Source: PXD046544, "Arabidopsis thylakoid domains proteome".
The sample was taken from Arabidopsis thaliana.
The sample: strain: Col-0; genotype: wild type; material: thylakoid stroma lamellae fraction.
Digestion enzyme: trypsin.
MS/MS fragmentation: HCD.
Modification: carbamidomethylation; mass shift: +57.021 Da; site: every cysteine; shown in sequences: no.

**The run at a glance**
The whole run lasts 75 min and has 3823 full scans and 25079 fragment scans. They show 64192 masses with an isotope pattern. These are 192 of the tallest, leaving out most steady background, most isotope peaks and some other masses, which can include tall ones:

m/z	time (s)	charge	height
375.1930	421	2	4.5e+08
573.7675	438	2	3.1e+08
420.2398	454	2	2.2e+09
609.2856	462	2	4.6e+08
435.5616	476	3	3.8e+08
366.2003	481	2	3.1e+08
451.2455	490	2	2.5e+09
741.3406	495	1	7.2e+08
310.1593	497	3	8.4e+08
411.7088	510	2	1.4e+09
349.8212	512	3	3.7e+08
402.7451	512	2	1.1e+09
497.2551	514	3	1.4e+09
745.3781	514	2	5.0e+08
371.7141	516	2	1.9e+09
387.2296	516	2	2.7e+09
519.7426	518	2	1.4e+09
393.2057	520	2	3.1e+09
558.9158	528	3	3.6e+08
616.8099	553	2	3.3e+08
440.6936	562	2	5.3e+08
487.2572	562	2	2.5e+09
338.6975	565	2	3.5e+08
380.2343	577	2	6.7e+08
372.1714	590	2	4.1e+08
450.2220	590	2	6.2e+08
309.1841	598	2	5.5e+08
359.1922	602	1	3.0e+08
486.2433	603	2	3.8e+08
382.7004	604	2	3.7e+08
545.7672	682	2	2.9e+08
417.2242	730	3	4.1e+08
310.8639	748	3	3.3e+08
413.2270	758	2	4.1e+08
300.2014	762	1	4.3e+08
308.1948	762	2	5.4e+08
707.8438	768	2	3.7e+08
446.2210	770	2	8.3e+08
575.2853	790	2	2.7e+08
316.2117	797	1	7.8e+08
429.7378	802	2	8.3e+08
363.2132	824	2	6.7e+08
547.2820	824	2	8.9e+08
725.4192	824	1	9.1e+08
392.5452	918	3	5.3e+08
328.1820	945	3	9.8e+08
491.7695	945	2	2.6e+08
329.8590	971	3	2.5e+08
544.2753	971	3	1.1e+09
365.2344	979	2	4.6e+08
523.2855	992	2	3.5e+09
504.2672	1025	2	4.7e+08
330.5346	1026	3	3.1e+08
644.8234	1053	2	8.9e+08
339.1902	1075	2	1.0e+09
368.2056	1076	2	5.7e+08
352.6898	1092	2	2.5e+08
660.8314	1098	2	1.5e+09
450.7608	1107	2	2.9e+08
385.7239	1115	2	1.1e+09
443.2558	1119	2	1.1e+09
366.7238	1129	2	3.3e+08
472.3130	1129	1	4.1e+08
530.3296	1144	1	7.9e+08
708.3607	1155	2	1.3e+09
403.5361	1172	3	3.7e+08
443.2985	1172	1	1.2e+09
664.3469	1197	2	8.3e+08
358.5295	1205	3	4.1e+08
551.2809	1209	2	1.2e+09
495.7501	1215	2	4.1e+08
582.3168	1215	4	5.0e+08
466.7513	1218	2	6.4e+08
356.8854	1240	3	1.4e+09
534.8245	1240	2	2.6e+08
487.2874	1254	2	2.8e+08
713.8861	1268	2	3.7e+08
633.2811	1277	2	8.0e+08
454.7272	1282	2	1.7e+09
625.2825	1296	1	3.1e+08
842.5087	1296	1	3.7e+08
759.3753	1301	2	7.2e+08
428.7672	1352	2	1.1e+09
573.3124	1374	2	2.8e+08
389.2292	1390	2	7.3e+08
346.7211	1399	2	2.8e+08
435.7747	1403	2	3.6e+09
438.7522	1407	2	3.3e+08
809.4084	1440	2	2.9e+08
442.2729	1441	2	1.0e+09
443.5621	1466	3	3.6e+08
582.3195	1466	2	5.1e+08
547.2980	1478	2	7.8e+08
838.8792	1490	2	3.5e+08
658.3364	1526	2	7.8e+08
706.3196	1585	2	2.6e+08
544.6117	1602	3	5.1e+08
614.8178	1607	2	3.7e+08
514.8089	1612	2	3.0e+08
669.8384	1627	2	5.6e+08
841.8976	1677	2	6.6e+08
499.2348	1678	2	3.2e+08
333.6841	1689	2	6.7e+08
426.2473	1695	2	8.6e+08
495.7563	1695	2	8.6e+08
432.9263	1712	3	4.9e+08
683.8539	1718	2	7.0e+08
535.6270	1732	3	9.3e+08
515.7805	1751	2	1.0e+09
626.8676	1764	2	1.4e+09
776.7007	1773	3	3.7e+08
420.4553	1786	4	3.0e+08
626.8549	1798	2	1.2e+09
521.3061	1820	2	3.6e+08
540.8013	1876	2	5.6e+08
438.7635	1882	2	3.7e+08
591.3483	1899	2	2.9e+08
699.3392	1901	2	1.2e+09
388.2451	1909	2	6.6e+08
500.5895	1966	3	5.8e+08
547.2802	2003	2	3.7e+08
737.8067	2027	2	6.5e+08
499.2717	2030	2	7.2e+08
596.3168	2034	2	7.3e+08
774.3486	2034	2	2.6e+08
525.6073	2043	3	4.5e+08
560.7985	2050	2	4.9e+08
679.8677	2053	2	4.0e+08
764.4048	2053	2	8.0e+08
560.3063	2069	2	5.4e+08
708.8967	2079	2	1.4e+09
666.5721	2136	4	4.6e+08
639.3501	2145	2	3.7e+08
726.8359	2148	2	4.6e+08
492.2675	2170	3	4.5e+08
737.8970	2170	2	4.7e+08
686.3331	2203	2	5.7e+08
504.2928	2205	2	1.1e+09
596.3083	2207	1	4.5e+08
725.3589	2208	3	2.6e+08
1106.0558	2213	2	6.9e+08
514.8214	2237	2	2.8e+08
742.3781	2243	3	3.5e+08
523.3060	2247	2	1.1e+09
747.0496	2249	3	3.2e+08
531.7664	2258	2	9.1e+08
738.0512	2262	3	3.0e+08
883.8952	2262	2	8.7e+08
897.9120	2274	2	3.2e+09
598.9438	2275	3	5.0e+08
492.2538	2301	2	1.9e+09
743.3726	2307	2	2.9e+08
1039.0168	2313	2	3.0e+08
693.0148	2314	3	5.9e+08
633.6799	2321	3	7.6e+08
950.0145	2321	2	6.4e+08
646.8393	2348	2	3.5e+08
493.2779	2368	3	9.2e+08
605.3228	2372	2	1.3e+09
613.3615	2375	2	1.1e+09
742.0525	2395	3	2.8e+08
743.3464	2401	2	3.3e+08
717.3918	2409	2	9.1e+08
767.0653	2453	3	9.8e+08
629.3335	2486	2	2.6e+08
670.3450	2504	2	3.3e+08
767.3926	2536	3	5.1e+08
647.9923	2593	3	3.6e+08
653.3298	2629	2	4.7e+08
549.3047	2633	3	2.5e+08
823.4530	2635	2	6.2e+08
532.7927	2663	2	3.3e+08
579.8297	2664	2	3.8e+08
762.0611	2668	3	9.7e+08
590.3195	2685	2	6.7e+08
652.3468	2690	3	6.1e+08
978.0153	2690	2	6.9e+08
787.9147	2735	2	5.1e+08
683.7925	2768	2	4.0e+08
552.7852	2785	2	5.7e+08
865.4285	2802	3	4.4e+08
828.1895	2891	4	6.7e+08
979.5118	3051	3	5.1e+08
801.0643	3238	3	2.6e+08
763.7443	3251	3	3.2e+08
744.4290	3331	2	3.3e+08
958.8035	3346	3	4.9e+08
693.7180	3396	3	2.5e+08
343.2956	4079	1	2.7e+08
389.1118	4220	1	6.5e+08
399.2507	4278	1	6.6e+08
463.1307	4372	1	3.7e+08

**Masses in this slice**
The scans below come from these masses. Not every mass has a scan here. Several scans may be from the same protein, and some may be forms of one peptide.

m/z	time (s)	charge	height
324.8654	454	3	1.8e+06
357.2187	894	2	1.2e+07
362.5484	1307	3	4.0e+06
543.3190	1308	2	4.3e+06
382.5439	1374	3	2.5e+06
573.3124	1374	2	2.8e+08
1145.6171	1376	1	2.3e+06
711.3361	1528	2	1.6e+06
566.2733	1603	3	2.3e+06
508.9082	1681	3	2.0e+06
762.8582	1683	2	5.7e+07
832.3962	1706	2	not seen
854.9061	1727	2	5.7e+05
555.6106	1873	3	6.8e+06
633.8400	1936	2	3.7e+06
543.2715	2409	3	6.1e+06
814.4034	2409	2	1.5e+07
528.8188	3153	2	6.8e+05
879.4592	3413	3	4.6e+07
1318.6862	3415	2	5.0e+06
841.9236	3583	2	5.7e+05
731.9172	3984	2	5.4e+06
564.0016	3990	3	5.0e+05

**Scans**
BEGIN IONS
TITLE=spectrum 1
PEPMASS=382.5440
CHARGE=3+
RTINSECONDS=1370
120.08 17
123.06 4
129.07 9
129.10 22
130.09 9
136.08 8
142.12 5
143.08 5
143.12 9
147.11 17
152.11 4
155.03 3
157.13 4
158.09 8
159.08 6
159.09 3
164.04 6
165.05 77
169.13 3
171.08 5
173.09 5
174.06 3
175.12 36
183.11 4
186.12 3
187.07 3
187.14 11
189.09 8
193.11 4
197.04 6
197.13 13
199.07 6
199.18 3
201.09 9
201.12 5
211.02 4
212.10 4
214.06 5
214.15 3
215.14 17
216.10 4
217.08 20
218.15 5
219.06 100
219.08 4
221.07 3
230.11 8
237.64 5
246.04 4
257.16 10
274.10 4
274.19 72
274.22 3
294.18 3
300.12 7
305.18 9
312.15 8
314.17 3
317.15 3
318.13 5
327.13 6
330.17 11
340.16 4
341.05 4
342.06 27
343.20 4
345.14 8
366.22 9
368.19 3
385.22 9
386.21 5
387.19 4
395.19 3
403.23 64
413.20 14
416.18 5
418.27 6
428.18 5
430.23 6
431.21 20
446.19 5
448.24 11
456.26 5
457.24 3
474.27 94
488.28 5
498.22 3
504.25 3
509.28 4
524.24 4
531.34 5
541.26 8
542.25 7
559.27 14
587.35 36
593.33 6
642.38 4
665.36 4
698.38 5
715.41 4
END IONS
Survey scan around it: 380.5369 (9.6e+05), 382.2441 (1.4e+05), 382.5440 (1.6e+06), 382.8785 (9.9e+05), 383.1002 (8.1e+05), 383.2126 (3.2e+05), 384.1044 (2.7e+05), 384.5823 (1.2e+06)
Fragment ions: 474.27 -> y(4)+ | 274.19 -> y(2)+ | 403.23 -> y(3)+ | 587.35 -> y(5)+ | 175.12 -> y(1)+ | 217.08 -> internal-TD | 431.21 -> b(4)+ | 215.14 -> b(2)+ | 413.20 -> b(4)-H2O+ | 559.27 -> b(5)+ | 197.13 -> b(2)-H2O+ | 187.14 -> a(2)+ | 330.17 -> b(3)+ | 257.16 -> y(2)-NH3+ | 385.22 -> y(3)-H2O+ | 201.09 -> internal-AE | 541.26 -> b(5)-H2O+ | 345.14 -> internal-DTQ | 230.11 -> internal-TQ | 158.09 -> y(1)-NH3+ | 189.09 -> internal-TD-CO | 312.15 -> b(3)-H2O+ | 300.12 -> internal-TDT-H2O | 542.25 -> b(5)-NH3+ | 199.07 -> internal-TD-H2O | 327.13 -> internal-DTQ-H2O | 698.38 -> y(6)-NH3+ | 456.26 -> y(4)-H2O+ | 446.19 -> internal-TDTQ | 173.09 -> internal-AE-CO | 237.64 -> y(4)++ | 318.13 -> internal-TDT | 386.21 -> y(3)-NH3+ | 343.20 -> internal-TQL | 715.41 -> y(6)+ | 212.10 -> internal-TQ-H2O | 457.24 -> y(4)-NH3+ | 314.17 -> internal-LAE | 294.18 -> y(5)++
Leading candidate: LTDTQLAEVR
Match confidence: almost certain
Runners-up: none found

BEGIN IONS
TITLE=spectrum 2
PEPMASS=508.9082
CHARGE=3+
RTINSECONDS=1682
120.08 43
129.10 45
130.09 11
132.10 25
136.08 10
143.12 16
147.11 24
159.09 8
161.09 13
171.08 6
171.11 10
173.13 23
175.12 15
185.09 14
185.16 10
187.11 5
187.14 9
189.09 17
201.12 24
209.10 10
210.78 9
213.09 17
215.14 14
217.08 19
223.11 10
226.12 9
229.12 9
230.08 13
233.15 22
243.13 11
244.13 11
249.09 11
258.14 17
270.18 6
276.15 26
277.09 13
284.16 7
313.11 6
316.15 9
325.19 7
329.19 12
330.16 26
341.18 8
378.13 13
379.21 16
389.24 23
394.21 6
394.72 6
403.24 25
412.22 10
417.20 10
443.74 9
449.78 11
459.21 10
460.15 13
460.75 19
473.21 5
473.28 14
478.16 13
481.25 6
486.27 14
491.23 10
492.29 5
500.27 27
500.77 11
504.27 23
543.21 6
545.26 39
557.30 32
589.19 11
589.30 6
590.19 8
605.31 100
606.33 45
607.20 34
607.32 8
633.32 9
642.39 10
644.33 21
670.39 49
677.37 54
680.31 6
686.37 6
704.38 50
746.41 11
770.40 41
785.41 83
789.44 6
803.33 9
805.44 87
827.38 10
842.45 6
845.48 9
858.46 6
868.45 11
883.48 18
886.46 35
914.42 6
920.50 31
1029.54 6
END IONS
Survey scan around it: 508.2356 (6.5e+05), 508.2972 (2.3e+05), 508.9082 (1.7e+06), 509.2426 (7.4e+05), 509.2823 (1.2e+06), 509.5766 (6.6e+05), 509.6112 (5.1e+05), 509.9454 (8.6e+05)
Fragment ions: 605.31 -> y(5)+ | 805.44 -> y(7)+ | 704.38 -> y(6)+ | 129.10 -> y(1)-H2O+ | 607.20 -> b(5)+ | 276.15 -> y(2)+ | 330.16 -> internal-TDI | 147.11 -> y(1)+ | 389.24 -> y(3)+ | 504.27 -> y(4)+ | 258.14 -> y(2)-H2O+ | 230.08 -> b(2)+ | 478.16 -> b(4)+ | 378.13 -> internal-TM(ox)E | 460.15 -> b(4)-H2O+ | 589.19 -> b(5)-H2O+ | 130.09 -> y(1)-NH3+ | 417.20 -> internal-TVTD | 459.21 -> internal-TDIE | 316.15 -> internal-VTD | 803.33 -> b(7)-H2O+ | 394.21 -> y(7)-H2O++ | 1029.54 -> y(9)-H2O+ | 686.37 -> y(6)-H2O+ | 313.11 -> b(3)-H2O+
Leading candidate: NDTM(ox)ELTVTDIEK
Match confidence: almost certain
Runners-up: none found

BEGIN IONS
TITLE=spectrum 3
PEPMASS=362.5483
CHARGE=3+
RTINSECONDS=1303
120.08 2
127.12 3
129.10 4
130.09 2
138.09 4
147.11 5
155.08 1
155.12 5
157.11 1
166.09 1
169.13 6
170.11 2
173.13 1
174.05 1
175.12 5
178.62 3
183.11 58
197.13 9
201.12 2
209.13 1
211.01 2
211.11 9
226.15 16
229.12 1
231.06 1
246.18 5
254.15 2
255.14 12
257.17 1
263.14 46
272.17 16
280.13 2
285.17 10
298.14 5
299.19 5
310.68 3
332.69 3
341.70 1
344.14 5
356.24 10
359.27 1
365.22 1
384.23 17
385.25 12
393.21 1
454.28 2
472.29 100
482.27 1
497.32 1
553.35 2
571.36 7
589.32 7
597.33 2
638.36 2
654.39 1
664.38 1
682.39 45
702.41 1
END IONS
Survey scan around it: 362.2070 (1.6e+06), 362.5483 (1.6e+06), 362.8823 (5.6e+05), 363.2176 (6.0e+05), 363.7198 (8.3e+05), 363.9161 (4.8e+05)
Fragment ions: 384.23 -> b(3)+ | 356.24 -> a(3)+ | 285.17 -> b(2)+ | 589.32 -> y(5)+ | 246.18 -> y(2)+ | 147.11 -> y(1)+ | 129.10 -> y(1)-H2O+ | 130.09 -> y(1)-NH3+ | 359.27 -> y(3)+ | 497.32 -> b(4)+ | 702.41 -> y(6)+ | 257.17 -> a(2)+
Leading candidate: RQVIDDIVK
Match confidence: highly likely
Runners-up: none found

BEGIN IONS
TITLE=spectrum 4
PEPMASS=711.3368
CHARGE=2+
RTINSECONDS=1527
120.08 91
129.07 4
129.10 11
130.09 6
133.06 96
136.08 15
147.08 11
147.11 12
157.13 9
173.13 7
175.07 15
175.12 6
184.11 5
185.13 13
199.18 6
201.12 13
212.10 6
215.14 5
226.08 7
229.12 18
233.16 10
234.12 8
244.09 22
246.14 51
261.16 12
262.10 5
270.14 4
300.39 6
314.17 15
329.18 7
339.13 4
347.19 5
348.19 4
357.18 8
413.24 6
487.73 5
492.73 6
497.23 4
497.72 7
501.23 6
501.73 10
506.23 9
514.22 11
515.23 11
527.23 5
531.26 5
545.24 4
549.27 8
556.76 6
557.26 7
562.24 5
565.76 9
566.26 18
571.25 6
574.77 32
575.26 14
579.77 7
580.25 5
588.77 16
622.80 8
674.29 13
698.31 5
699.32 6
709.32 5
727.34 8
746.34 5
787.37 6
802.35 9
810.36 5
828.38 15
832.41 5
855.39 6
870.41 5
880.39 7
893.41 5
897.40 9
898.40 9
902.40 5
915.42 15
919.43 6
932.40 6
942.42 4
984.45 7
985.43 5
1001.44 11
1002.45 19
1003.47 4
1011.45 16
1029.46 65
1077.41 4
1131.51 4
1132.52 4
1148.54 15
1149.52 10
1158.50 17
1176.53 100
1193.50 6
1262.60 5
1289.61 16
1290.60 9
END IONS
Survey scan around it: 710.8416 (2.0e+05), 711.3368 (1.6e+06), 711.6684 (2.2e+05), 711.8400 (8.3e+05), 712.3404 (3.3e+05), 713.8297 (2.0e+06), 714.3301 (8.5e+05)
Fragment ions: 1176.53 -> b(11)+ | 133.06 -> y(1)+ | 120.08 -> imm(F) | 1029.46 -> b(10)+ | 246.14 -> y(2)+ | 244.09 -> b(3)-H2O+ | 229.12 -> y(2)-NH3+ | 1158.50 -> b(11)-H2O+ | 1289.61 -> b(12)+ | 588.77 -> b(11)++ | 1011.45 -> b(10)-H2O+ | 828.38 -> b(8)+ | 175.07 -> b(2)+ | 1148.54 -> a(11)+ | 915.42 -> b(9)+ | 201.12 -> internal-SL | 261.16 -> internal-FL | 147.08 -> a(2)+ | 515.23 -> b(10)++ | 233.16 -> internal-FL-CO | 506.23 -> b(10)-H2O++ | 898.40 -> b(9)-H2O+ 13C | 897.40 -> b(9)-H2O+ | 357.18 -> b(4)-H2O+ | 727.34 -> b(7)+ | 579.77 -> b(11)-H2O++ | 329.18 -> internal-SLQ | 173.13 -> internal-SL-CO | 919.43 -> y(8)+ | 580.25 -> b(11)-NH3++ | 902.40 -> y(8)-NH3+ | 262.10 -> b(3)+ | 709.32 -> b(7)-H2O+
Leading candidate: SSSLQSHTSNFLN
Match confidence: almost certain
Runners-up: none found

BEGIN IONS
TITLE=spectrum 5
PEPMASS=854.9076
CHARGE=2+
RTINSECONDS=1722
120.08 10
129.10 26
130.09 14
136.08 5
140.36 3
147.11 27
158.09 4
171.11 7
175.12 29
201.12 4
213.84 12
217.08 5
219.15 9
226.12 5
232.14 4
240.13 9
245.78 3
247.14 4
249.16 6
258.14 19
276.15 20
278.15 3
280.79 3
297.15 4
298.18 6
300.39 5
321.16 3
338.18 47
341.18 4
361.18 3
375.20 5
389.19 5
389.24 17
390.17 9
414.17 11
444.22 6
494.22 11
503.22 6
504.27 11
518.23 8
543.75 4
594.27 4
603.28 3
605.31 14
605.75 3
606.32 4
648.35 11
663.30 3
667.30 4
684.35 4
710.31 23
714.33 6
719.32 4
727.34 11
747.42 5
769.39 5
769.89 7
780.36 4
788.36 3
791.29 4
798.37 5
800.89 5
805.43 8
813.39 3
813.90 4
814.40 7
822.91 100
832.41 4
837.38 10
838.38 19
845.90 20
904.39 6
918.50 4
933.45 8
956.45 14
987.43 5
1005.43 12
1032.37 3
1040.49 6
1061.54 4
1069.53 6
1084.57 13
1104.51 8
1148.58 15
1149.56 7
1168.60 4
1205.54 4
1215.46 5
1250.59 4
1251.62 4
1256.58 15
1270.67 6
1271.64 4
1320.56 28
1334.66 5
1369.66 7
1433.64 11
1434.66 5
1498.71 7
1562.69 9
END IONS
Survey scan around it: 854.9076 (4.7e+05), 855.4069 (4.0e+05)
Compared with scan 2, this peptide measures about 184.10 Da heavier. Shared peaks include that scan's y(1)+, y(2)+, y(3)+, y(4)+, y(5)+ and y(7)+. Shifted by that mass: scan 2's b(2)+ to 414.17 (b(3)+ here), b(5)+ to 791.29 (b(6)+ here).
Fragment ions: 822.91 -> precursor-CH4SO++ | 1320.56 -> b(11)+ | 147.11 -> y(1)+ | 129.10 -> y(1)-H2O+ | 845.90 -> precursor-H2O++ | 276.15 -> y(2)+ | 258.14 -> y(2)-H2O+ | 389.24 -> y(3)+ | 1256.58 -> b(11)-CH4SO+ | 130.09 -> y(1)-NH3+ | 605.31 -> y(5)+ | 1005.43 -> b(8)+ | 414.17 -> b(3)+ | 494.22 -> b(8)-H2O++ | 1433.64 -> b(12)+ | 504.27 -> y(4)+ | 390.17 -> internal-M(ox)EL | 1562.69 -> b(13)+ | 1104.51 -> b(9)+ | 805.43 -> y(7)+ | 1498.71 -> b(13)-CH4SO+ | 1369.66 -> b(12)-CH4SO+ | 503.22 -> b(8)++ | 1040.49 -> b(9)-CH4SO+ | 904.39 -> b(7)+ | 987.43 -> b(8)-H2O+ | 791.29 -> b(6)+ | 543.75 -> b(9)-H2O++ | 918.50 -> y(8)+ | 1205.54 -> b(10)+ | 594.27 -> b(10)-H2O++ | 603.28 -> b(10)++
Leading candidate: (fo)-RNDTM(ox)ELTVTDIEK
Match confidence: about even
Runners-up: RNDT(fo)M(ox)ELTVTDIEK [less likely]
The doubt is over which residue is modified.

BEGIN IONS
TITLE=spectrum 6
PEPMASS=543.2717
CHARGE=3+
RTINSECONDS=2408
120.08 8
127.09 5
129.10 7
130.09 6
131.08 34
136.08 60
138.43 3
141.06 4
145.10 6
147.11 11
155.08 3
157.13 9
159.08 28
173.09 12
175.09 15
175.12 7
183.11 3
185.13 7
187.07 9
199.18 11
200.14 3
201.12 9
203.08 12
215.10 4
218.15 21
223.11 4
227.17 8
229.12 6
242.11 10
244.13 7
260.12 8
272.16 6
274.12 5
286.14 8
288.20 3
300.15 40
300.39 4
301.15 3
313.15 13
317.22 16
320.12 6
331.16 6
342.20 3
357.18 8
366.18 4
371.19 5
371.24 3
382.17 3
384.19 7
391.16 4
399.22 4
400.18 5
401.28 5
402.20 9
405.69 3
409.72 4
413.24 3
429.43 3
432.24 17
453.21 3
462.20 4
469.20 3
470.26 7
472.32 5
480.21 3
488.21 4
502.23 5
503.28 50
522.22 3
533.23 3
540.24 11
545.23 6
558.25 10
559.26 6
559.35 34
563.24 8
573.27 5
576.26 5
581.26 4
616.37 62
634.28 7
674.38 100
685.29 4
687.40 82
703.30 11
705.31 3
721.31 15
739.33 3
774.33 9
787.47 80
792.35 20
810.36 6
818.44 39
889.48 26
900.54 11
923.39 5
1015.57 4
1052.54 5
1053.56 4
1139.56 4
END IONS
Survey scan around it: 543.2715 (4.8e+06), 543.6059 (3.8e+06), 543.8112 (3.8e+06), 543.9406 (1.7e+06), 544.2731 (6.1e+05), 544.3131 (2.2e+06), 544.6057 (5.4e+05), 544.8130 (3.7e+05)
Fragment ions: 687.40 -> y(7)+ | 616.37 -> y(6)+ | 136.08 -> imm(Y) | 503.28 -> y(5)+ | 300.15 -> internal-LAD | 818.44 -> y(8)+ | 131.08 -> a(2)+ | 159.08 -> b(2)+ | 889.48 -> y(9)+ | 218.15 -> y(2)+ | 792.35 -> b(9)-H2O+ | 432.24 -> y(4)+ | 317.22 -> y(3)+ | 721.31 -> b(8)-H2O+ | 175.09 -> internal-AM-CO | 313.15 -> b(4)-H2O+ | 203.08 -> internal-AM | 173.09 -> internal-AT | 147.11 -> y(1)+ | 242.11 -> b(3)-H2O+ | 558.25 -> b(7)-H2O+ | 187.07 -> internal-AD | 201.12 -> y(2)-NH3+ | 157.13 -> internal-AL-CO | 402.20 -> b(5)+ | 260.12 -> b(3)+ | 357.18 -> internal-ADVA | 286.14 -> internal-ADV | 185.13 -> internal-AL | 129.10 -> y(1)-H2O+ | 384.19 -> b(5)-H2O+ | 244.13 -> internal-ATA | 810.36 -> b(9)+ | 145.10 -> internal-AT-CO | 331.16 -> b(4)+ | 130.09 -> y(1)-NH3+ | 1052.54 -> y(10)+ | 274.12 -> internal-AMA | 576.26 -> b(7)+ | 923.39 -> b(10)-H2O+ | 215.10 -> internal-DV | 399.22 -> internal-LADV | 141.06 -> b(2)-H2O+ | 409.72 -> y(8)++ | 1139.56 -> y(11)+ | 739.33 -> b(8)+ | 155.08 -> internal-AT-H2O | 200.14 -> y(2)-H2O+
Leading candidate: SATAASSYAMALADVAK
Match confidence: almost certain
Runners-up: none found

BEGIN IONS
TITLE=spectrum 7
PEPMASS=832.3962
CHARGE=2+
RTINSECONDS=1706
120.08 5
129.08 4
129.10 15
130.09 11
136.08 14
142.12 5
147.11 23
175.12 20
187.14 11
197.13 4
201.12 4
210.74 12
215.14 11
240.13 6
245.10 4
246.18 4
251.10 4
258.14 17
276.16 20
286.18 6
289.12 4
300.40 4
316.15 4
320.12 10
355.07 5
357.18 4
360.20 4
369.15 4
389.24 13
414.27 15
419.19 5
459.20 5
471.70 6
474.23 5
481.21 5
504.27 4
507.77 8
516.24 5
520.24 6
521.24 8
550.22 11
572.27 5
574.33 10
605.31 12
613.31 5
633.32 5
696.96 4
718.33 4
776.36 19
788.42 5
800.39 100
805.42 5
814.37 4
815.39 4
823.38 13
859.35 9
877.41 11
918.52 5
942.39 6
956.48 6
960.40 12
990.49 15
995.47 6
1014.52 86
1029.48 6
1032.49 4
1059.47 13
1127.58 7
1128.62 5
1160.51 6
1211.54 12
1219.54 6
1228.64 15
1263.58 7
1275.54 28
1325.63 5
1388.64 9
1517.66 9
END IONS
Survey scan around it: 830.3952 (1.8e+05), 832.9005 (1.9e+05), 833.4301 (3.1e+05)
Relative to scan 2, this peptide measures about 139.08 Da heavier. The peaks in common include that scan's y(1)+, y(2)+, y(3)+, y(4)+, y(5)+ and y(7)+. Shifted by that mass: that scan's b(2)+ to 369.15 (b(3)+ here).
Fragment ions: 800.39 -> precursor-CH4SO++ | 1275.54 -> b(11)+ | 147.11 -> y(1)+ | 276.16 -> y(2)+ | 258.14 -> y(2)-H2O+ | 129.10 -> y(1)-H2O+ | 823.38 -> precursor-H2O++ | 389.24 -> y(3)+ | 1059.47 -> b(9)+ | 605.31 -> y(5)+ | 960.40 -> b(8)+ | 1211.54 -> b(11)-CH4SO+ | 130.09 -> y(1)-NH3+ | 1517.66 -> b(13)+ | 859.35 -> b(7)+ | 1388.64 -> b(12)+ | 521.24 -> b(9)-H2O++ | 995.47 -> b(9)-CH4SO+ | 942.39 -> b(8)-H2O+ | 471.70 -> b(8)-H2O++ | 1160.51 -> b(10)+ | 805.42 -> y(7)+ | 788.42 -> y(7)-NH3+ | 918.52 -> y(8)+ | 459.20 -> internal-TDIE | 369.15 -> b(3)+ | 504.27 -> y(4)+ | 316.15 -> internal-VTD
Leading candidate: RN(-nh3)DTM(ox)ELTVTDIEK
Match confidence: more likely than not
Runners-up: none found

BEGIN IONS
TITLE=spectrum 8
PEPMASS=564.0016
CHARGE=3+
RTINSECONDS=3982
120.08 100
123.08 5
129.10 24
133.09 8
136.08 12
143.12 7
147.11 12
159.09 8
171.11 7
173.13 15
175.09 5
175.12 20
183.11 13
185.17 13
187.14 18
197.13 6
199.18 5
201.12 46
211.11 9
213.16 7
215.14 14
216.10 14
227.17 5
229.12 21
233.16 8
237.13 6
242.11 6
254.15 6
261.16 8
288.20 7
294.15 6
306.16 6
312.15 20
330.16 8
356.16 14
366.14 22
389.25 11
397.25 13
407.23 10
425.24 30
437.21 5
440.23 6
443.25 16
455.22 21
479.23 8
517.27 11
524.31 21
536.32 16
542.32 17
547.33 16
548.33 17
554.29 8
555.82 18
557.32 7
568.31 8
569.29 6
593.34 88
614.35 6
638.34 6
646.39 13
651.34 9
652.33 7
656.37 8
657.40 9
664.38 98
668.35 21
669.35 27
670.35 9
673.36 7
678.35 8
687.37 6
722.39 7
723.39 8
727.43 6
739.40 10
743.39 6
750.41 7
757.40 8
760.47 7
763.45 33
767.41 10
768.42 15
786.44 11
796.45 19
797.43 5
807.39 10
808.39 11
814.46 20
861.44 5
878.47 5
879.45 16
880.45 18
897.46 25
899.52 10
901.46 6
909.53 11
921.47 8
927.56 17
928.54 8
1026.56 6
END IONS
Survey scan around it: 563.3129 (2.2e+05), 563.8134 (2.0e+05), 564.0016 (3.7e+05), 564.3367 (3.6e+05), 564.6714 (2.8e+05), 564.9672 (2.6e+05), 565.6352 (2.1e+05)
Fragment ions: 120.08 -> imm(F) | 664.38 -> y(6)+ | 593.34 -> y(5)+ | 763.45 -> y(7)+ | 175.12 -> y(1)+ | 814.46 -> b(8)+ | 796.45 -> b(8)-H2O+ | 927.56 -> b(9)+ | 536.32 -> y(4)+ | 389.25 -> y(3)+ | 909.53 -> b(9)-H2O+ | 723.39 -> y(14)-NH3++ | 288.20 -> y(2)+ | 727.43 -> b(7)+ | 797.43 -> b(8)-NH3+
Leading candidate: VKTVIDASLVAGFTIR
Match confidence: almost certain
Runners-up: none found

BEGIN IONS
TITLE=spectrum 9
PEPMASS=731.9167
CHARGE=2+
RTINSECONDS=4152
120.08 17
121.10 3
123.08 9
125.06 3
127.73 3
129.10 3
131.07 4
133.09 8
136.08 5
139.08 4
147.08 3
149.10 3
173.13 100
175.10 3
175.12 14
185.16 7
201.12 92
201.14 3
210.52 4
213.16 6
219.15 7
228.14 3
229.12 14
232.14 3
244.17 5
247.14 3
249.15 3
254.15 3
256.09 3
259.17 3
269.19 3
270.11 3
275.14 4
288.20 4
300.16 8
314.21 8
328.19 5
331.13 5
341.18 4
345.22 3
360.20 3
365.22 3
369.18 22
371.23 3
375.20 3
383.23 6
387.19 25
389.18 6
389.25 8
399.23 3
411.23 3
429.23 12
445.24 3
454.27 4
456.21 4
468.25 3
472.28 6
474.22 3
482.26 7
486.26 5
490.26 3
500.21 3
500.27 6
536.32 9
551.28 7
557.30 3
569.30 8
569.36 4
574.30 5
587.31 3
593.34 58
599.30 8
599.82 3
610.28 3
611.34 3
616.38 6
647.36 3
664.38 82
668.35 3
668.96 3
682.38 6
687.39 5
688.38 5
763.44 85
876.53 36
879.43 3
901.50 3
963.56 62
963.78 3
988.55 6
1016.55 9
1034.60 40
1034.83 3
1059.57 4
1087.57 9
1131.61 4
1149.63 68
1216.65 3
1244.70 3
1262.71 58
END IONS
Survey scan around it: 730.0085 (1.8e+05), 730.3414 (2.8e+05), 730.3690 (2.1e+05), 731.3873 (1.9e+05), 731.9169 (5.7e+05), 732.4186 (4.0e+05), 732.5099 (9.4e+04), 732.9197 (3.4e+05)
Relative to scan 8, this peptide measures about 227.16 Da lighter. Shared peaks include that scan's y(1)+, y(2)+, y(3)+, y(4)+, y(5)+, y(6)+ and y(7)+. Moved by the same mass: that scan's b(7)+ to 500.27 (b(5)+ here), b(8)+ to 587.31 (b(6)+ here).
Fragment ions: 173.13 -> a(2)+ | 201.12 -> b(2)+ | 763.44 -> y(7)+ | 664.38 -> y(6)+ | 1149.63 -> y(11)+ | 963.56 -> y(9)+ | 593.34 -> y(5)+ | 1262.71 -> y(12)+ | 1034.60 -> y(10)+ | 876.53 -> y(8)+ | 387.19 -> internal-IDAS | 120.08 -> imm(F) | 175.12 -> y(1)+ | 229.12 -> internal-ID | 429.23 -> b(4)+ | 536.32 -> y(4)+ | 300.16 -> internal-IDA | 389.25 -> y(3)+ | 314.21 -> b(3)+ | 569.30 -> b(6)-H2O+ | 185.16 -> internal-VI-CO | 482.26 -> b(5)-H2O+ | 213.16 -> internal-VI | 500.27 -> b(5)+ | 682.38 -> b(7)-H2O+ | 472.28 -> a(5)+ | 328.19 -> internal-VID | 1131.61 -> y(11)-H2O+ | 288.20 -> y(2)+ | 587.31 -> b(6)+ | 375.20 -> internal-VAGF | 228.14 -> internal-VAG | 399.23 -> internal-VIDA | 1244.70 -> y(12)-H2O+
Leading candidate: TVIDASLVAGFTIR
Match confidence: almost certain
Runners-up: none found

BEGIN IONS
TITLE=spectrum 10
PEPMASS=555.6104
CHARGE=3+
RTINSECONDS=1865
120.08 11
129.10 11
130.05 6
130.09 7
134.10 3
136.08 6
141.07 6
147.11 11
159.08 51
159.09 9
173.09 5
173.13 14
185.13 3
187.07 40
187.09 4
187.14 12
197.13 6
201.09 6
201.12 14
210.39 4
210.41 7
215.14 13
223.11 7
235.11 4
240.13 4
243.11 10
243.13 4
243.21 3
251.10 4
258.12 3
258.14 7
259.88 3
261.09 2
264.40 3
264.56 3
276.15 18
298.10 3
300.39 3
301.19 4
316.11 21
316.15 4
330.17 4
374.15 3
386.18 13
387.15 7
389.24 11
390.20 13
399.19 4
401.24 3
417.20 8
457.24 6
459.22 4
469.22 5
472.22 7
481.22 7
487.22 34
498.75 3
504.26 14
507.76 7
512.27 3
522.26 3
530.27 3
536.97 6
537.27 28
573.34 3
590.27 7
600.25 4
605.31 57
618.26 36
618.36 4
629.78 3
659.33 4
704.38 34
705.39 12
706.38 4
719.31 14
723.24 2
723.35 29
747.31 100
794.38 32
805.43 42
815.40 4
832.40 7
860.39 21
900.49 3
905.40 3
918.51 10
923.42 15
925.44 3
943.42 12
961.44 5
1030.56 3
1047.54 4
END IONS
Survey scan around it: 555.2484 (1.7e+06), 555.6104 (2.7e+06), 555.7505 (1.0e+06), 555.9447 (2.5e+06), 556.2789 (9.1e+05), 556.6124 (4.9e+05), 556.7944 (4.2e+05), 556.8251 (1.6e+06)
Against scan 2, this peptide measures about 140.11 Da heavier. Shared peaks include that scan's y(1)+, y(2)+, y(3)+, y(4)+, y(5)+, y(6)+ and y(7)+. Moved by the same mass: scan 2's b(4)+ to 618.26 (b(5)+ here), b(5)+ to 747.31 (b(6)+ here).
Fragment ions: 747.31 -> b(6)+ | 605.31 -> y(5)+ | 805.43 -> y(7)+ | 618.26 -> b(5)+ | 487.22 -> b(4)+ | 704.38 -> y(6)+ | 860.39 -> b(7)+ | 276.15 -> y(2)+ | 173.13 -> internal-TV-CO | 504.26 -> y(4)+ | 201.12 -> internal-TV | 719.31 -> a(6)+ | 386.18 -> b(3)+ | 215.14 -> internal-LT | 187.14 -> internal-LT-CO | 943.42 -> b(8)-H2O+ | 147.11 -> y(1)+ | 389.24 -> y(3)+ | 129.10 -> y(1)-H2O+ | 918.51 -> y(8)+ | 417.20 -> internal-TVTD | 258.14 -> y(2)-H2O+ | 832.40 -> a(7)+ | 590.27 -> a(5)+ | 481.22 -> b(8)++ | 130.09 -> y(1)-NH3+ | 472.22 -> b(8)-H2O++ | 197.13 -> internal-LT-H2O | 469.22 -> b(4)-H2O+ | 961.44 -> b(8)+ | 316.15 -> internal-VTD | 243.13 -> internal-EL | 330.17 -> internal-TDI | 235.11 -> b(4)-H2O++ | 600.25 -> b(5)-H2O+ | 629.78 -> b(11)-H2O++ | 374.15 -> b(6)++ | 261.09 -> internal-ME
Leading candidate: RNDTMELTVTDIEK
Match confidence: almost certain
Runners-up: none found

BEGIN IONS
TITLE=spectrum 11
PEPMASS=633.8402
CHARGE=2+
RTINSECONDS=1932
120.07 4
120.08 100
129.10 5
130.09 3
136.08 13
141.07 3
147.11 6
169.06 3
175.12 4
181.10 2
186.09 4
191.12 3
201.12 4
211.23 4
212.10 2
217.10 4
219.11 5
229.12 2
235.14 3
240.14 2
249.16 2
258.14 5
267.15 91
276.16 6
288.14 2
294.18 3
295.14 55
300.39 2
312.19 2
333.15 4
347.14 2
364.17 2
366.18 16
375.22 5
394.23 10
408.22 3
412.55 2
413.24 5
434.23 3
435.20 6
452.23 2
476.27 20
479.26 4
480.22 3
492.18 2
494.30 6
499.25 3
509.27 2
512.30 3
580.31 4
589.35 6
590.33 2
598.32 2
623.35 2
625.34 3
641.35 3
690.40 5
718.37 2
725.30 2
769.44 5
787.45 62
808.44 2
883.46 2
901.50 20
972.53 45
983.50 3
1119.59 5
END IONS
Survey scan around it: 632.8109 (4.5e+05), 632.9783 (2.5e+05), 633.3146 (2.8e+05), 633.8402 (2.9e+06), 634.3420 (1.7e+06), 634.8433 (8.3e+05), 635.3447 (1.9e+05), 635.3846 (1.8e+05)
Fragment ions: 120.08 -> imm(F) | 267.15 -> a(2)+ | 787.45 -> y(7)+ | 295.14 -> b(2)+ | 972.53 -> y(9)+ | 901.50 -> y(8)+ | 476.27 -> y(4)+ | 366.18 -> b(3)+ | 394.23 -> y(7)++ | 276.16 -> y(2)+ | 147.11 -> y(1)+ | 589.35 -> y(5)+ | 129.10 -> y(1)-H2O+ | 690.40 -> y(6)+ | 219.11 -> internal-FA | 1119.59 -> y(10)+ | 258.14 -> y(2)-H2O+ | 413.24 -> internal-PTIT | 375.22 -> y(3)+ | 769.44 -> y(7)-H2O+ | 186.09 -> internal-AN | 201.12 -> internal-TV | 333.15 -> internal-FAN | 130.09 -> y(1)-NH3+ | 480.22 -> b(4)+ | 512.30 -> internal-PTITV | 191.12 -> internal-FA-CO | 212.10 -> internal-NP | 452.23 -> a(4)+ | 229.12 -> internal-VE
Leading candidate: FFANPTITVEK
Match confidence: almost certain
Runners-up: none found

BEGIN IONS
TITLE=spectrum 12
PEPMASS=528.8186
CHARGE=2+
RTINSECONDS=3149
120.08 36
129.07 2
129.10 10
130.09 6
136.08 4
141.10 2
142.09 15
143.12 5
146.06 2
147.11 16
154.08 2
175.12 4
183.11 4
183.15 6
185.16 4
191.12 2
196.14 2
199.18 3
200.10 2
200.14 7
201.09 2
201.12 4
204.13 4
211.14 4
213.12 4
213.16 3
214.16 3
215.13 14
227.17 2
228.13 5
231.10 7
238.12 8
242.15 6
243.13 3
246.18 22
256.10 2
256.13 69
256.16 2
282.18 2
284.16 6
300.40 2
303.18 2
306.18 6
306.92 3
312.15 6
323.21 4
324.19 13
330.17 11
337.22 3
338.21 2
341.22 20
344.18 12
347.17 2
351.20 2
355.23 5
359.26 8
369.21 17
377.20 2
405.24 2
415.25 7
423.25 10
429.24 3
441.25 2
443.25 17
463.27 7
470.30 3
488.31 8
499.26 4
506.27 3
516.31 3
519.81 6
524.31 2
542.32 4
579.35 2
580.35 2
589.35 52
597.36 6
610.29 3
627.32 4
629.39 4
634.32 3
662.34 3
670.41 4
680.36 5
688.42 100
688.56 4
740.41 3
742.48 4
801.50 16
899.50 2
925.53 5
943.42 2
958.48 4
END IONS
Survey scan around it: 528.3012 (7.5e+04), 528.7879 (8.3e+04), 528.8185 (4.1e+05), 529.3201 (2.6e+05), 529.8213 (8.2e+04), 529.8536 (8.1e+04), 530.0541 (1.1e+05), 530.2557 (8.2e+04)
Fragment ions: 688.42 -> y(6)+ | 256.13 -> b(2)+ | 589.35 -> y(5)+ | 246.18 -> y(2)+ | 341.22 -> a(3)+ | 369.21 -> b(3)+ | 443.25 -> internal-IVTE | 147.11 -> y(1)+ | 801.50 -> y(7)+ | 142.09 -> b(1)+ | 344.18 -> internal-TEI | 330.17 -> internal-VTE | 129.10 -> y(1)-H2O+ | 238.12 -> b(2)-H2O+ | 359.26 -> y(3)+ | 488.31 -> y(4)+ | 231.10 -> internal-TE | 519.81 -> precursor-H2O++ | 312.15 -> internal-VTE-H2O | 130.09 -> y(1)-NH3+ | 228.13 -> a(2)+ | 680.36 -> b(6)-H2O+ | 670.41 -> y(6)-H2O+ | 201.12 -> internal-VT | 185.16 -> internal-IV-CO | 183.11 -> internal-VT-H2O | 470.30 -> y(4)-H2O+ | 213.16 -> internal-IV | 243.13 -> internal-EI | 351.20 -> b(3)-H2O+
Leading candidate: (fo)-INIVTEIVK
Match confidence: highly likely
Runners-up: none found

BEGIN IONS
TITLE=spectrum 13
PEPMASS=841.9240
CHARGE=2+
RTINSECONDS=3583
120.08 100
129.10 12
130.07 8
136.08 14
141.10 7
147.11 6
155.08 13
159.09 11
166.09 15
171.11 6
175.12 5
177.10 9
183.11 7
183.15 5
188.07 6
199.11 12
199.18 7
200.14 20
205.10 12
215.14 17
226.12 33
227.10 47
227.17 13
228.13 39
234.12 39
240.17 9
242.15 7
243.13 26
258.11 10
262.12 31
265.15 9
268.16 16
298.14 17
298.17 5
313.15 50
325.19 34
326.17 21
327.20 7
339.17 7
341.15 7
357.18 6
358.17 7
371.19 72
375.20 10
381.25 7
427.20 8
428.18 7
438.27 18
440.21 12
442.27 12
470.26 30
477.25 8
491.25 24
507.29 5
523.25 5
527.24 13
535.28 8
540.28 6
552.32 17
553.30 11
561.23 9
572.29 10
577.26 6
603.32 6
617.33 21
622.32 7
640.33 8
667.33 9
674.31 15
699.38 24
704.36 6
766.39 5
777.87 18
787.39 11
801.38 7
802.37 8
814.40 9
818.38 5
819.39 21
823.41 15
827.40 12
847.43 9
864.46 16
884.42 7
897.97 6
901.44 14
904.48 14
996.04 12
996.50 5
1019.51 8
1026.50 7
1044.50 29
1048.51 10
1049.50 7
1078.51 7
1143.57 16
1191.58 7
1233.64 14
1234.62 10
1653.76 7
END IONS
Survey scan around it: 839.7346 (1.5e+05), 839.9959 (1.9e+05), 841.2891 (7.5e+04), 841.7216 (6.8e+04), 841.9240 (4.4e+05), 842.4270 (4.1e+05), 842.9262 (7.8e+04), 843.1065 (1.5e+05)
Fragment ions: 120.08 -> imm(F) | 371.19 -> b(3)+ | 313.15 -> y(2)+ | 325.19 -> internal-PQV | 470.26 -> b(4)+ | 1044.50 -> b(9)+ | 243.13 -> b(2)+ | 699.38 -> internal-PQVLNF | 819.39 -> b(7)+ | 617.33 -> b(5)+ | 438.27 -> internal-PQVL | 552.32 -> internal-PQVLN | 215.14 -> a(2)+ | 1143.57 -> b(10)+ | 864.46 -> y(7)+ | 166.09 -> y(1)+ | 440.21 -> internal-DPQV | 1048.51 -> y(9)-H2O+ | 375.20 -> internal-QVF | 847.43 -> y(7)-NH3+ | 427.20 -> y(3)+ | 341.15 -> internal-DPQ | 1049.50 -> y(9)-NH3+ | 327.20 -> internal-VLN | 801.38 -> b(7)-H2O+ | 622.32 -> y(5)-NH3+ | 339.17 -> internal-EQV-H2O | 704.36 -> b(6)+ | 540.28 -> y(4)+ | 357.18 -> internal-EQV | 523.25 -> y(4)-NH3+
Leading candidate: LEQVFSDPQVLNFF
Match confidence: almost certain
Runners-up: none found

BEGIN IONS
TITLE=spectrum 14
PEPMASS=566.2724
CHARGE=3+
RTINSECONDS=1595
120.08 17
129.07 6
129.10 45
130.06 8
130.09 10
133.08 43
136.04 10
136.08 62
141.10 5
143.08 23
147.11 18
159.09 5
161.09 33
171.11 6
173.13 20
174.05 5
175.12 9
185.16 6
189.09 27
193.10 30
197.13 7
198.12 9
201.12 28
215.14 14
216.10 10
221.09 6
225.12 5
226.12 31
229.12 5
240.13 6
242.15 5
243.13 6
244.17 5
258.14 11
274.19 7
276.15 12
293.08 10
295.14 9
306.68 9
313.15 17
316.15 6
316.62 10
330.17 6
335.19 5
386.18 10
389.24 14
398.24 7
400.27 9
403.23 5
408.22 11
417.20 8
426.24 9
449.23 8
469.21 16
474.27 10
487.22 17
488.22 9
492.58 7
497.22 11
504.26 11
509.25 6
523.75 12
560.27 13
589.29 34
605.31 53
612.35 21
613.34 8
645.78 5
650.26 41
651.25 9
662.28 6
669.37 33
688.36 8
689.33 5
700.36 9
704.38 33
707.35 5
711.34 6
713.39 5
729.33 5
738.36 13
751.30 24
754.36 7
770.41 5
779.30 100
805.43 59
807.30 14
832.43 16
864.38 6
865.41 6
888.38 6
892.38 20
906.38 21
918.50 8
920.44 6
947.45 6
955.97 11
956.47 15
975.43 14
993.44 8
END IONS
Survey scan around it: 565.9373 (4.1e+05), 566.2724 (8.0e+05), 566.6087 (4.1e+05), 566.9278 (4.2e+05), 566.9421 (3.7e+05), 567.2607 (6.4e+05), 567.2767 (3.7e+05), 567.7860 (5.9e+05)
Against scan 10, the neutral mass is about 31.99 Da heavier. The peaks in common include that scan's b(3)+, b(4)+, y(1)+, y(2)+, y(3)+, y(5)+, y(6)+ and y(7)+. Shifted by that mass, divided by the ion's charge: scan 10's b(5)+ to 650.26, b(6)+ to 779.30, b(7)+ to 892.38, b(8)+ to 993.44, b(8)++ to 497.22.
Fragment ions: 779.30 -> b(6)+ | 805.43 -> y(7)+ | 605.31 -> y(5)+ | 129.10 -> y(1)-H2O+ | 650.26 -> b(5)+ | 704.38 -> y(6)+ | 751.30 -> a(6)+ | 892.38 -> b(7)+ | 147.11 -> y(1)+ | 487.22 -> b(4)+ | 469.21 -> b(4)-H2O+ | 389.24 -> y(3)+ | 975.43 -> b(8)-H2O+ | 560.27 -> precursor-H2O+++ | 276.15 -> y(2)+ | 497.22 -> b(8)++ | 258.14 -> y(2)-H2O+ | 130.09 -> y(1)-NH3+ | 316.62 -> b(5)-H2O++ | 386.18 -> b(3)+ | 488.22 -> b(8)-H2O++ | 417.20 -> internal-TVTD | 993.44 -> b(8)+ | 316.15 -> internal-VTD | 711.34 -> b(12)++ | 864.38 -> a(7)+ | 330.17 -> internal-TDI | 645.78 -> b(11)-H2O++
Leading candidate: RNDTM(diox)ELTVTDIEK
Match confidence: highly likely
Runners-up: none found

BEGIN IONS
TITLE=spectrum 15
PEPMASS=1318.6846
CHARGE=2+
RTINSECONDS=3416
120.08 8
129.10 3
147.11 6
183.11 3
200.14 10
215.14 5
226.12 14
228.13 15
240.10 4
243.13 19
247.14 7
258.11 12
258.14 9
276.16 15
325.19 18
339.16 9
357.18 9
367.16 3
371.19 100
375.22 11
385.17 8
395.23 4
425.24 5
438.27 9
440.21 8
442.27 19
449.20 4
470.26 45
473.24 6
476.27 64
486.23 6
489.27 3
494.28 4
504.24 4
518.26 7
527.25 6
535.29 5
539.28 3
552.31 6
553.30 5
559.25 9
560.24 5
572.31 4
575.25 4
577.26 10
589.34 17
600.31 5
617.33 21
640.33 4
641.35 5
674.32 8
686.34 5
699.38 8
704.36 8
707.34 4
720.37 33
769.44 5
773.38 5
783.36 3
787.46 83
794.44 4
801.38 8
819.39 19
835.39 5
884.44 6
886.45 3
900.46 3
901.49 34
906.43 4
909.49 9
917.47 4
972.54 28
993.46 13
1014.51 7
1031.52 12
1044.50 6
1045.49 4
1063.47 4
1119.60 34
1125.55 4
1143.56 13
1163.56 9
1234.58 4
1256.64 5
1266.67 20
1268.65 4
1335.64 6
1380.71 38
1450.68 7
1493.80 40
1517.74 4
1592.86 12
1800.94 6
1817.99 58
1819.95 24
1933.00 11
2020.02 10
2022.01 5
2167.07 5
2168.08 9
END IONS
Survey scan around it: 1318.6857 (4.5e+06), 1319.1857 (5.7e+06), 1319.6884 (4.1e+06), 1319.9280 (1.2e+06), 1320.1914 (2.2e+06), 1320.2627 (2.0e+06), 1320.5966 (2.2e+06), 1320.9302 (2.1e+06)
Against scan 13, the neutral mass is about 953.52 Da heavier. The peaks in common include scan 13's b(2)+, b(3)+, b(4)+, b(5)+, b(6)+, b(7)+, b(9)+ and b(10)+. Moved by the same mass: scan 13's y(1)+ to 1119.60 (y(10)+ here), y(2)+ to 1266.67 (y(11)+ here), y(3)+ to 1380.71 (y(12)+ here), y(4)+ to 1493.80 (y(13)+ here), y(7)+ to 1817.99 (y(16)+ here).
Fragment ions: 371.19 -> b(3)+ | 787.46 -> y(7)+ | 476.27 -> y(4)+ | 1817.99 -> y(16)+ | 470.26 -> b(4)+ | 1493.80 -> y(13)+ | 1380.71 -> y(12)+ | 901.49 -> y(8)+ | 1119.60 -> y(10)+ | 972.54 -> y(9)+ | 617.33 -> b(5)+ | 1266.67 -> y(11)+ | 442.27 -> a(4)+ | 819.39 -> b(7)+ | 243.13 -> b(2)+ | 325.19 -> internal-PQV | 276.16 -> y(2)+ | 228.13 -> internal-QV | 226.12 -> internal-PQ | 1143.56 -> b(10)+ | 258.11 -> internal-EQ | 1592.86 -> y(14)+ | 1933.00 -> y(17)+ | 375.22 -> y(3)+ | 2020.02 -> y(18)+ | 200.14 -> internal-QV-CO | 909.49 -> y(16)++ | 438.27 -> internal-PQVL | 357.18 -> internal-EQV | 339.16 -> internal-EQV-H2O | 258.14 -> y(2)-H2O+ | 699.38 -> internal-PQVLNF | 801.38 -> b(7)-H2O+ | 120.08 -> imm(F) | 440.21 -> internal-DPQV | 704.36 -> b(6)+ | 247.14 -> internal-VF | 1044.50 -> b(9)+ | 147.11 -> y(1)+ | 1800.94 -> y(16)-NH3+ | 552.31 -> internal-PQVLN | 641.35 -> internal-PTITVE | 215.14 -> a(2)+ | 1256.64 -> b(11)+ | 686.34 -> b(6)-H2O+ | 240.10 -> internal-EQ-H2O | 1125.55 -> b(10)-H2O+ | 449.20 -> internal-VFSD | 504.24 -> internal-EQVF | 129.10 -> y(1)-H2O+
Leading candidate: LEQVFSDPQVLNFFANPTITVEK
Match confidence: almost certain
Runners-up: none found

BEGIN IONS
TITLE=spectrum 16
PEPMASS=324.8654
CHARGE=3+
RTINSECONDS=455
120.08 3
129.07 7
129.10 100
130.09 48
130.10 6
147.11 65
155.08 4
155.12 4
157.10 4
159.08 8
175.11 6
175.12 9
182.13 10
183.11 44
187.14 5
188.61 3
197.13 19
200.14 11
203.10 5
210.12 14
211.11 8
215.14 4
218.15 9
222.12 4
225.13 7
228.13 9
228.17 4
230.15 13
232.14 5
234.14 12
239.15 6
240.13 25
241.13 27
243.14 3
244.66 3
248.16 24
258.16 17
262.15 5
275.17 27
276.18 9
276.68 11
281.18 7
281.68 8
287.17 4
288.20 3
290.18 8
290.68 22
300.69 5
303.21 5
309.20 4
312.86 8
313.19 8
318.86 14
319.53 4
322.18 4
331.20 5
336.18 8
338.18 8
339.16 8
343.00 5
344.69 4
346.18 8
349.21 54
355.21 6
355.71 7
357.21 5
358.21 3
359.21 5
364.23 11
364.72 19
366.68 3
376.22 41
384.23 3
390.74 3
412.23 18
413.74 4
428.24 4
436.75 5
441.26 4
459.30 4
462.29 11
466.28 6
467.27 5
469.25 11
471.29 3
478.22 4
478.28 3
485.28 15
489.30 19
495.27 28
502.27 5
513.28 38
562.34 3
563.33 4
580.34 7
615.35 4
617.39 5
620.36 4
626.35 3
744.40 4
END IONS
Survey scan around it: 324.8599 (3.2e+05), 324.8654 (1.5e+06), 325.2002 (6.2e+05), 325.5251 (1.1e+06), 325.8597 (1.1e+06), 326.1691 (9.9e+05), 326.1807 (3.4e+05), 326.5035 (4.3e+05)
Fragment ions: 129.10 -> y(1)-H2O+ | 147.11 -> y(1)+ | 130.09 -> y(1)-NH3+ | 376.22 -> y(4)+ | 275.17 -> y(3)+ | 364.72 -> y(7)-NH3++ | 489.30 -> y(5)+ | 210.12 -> b(2)-H2O+ | 318.86 -> precursor-H2O+++ | 200.14 -> a(2)+ | 364.23 -> y(7)-H2O++ | 218.15 -> y(2)+ | 228.13 -> b(2)+ | 211.11 -> b(2)-NH3+ | 290.18 -> b(5)-H2O++ | 339.16 -> b(3)-NH3+ | 338.18 -> b(3)-H2O+ | 580.34 -> b(5)-NH3+ | 466.28 -> b(4)-H2O+ | 130.10 -> y(1)-H2O+ 13C | 300.69 -> y(6)-NH3++ | 617.39 -> y(6)+ | 413.74 -> b(8)++ | 309.20 -> y(6)++ | 358.21 -> y(4)-H2O+ | 188.61 -> y(4)++ | 471.29 -> y(5)-H2O+
Leading candidate: QVQKLTGAK
Match confidence: almost certain
Runners-up: none found

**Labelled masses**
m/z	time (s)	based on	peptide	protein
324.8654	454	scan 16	QVQKLTGAK	ATPD
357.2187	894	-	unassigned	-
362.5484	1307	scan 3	RQVIDDIVK	ATPD
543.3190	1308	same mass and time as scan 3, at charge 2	RQVIDDIVK	ATPD
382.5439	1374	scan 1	LTDTQLAEVR	ATPD
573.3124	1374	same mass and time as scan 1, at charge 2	LTDTQLAEVR	ATPD
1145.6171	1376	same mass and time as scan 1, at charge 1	LTDTQLAEVR	ATPD
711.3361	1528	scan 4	SSSLQSHTSNFLN	ATPD
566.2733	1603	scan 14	RNDTM(diox)ELTVTDIEK	ATPD
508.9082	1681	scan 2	NDTM(ox)ELTVTDIEK	ATPD
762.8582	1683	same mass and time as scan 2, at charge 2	NDTM(ox)ELTVTDIEK	ATPD
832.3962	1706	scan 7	RN(-nh3)DTM(ox)ELTVTDIEK (uncertain)	ATPD, if the peptide is right
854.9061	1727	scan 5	(fo)-RNDTM(ox)ELTVTDIEK (uncertain)	ATPD, if the peptide is right
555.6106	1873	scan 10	RNDTMELTVTDIEK	ATPD
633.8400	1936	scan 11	FFANPTITVEK	ATPD
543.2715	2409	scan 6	SATAASSYAMALADVAK	ATPD
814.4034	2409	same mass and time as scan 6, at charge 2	SATAASSYAMALADVAK	ATPD
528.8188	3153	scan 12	(fo)-INIVTEIVK	ATPD
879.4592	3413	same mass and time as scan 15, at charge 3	LEQVFSDPQVLNFFANPTITVEK	ATPD
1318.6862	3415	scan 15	LEQVFSDPQVLNFFANPTITVEK	ATPD
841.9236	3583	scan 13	LEQVFSDPQVLNFF	ATPD
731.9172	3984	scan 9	TVIDASLVAGFTIR	ATPD
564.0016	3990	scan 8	VKTVIDASLVAGFTIR	ATPD

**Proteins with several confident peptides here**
- Scans 1, 2, 3, 4, 6, 8, 9, 10, 11, 12, 13, 14, 15 and 16: 13 peptides of ATP synthase subunit delta, chloroplastic (ATPD, Q9SSS9). These scans cover residues 48-101, 103-124, 132-140, 149-158, 174-182 and 186-201 of its 234 residues. Scans 5 and 7 may belong here too.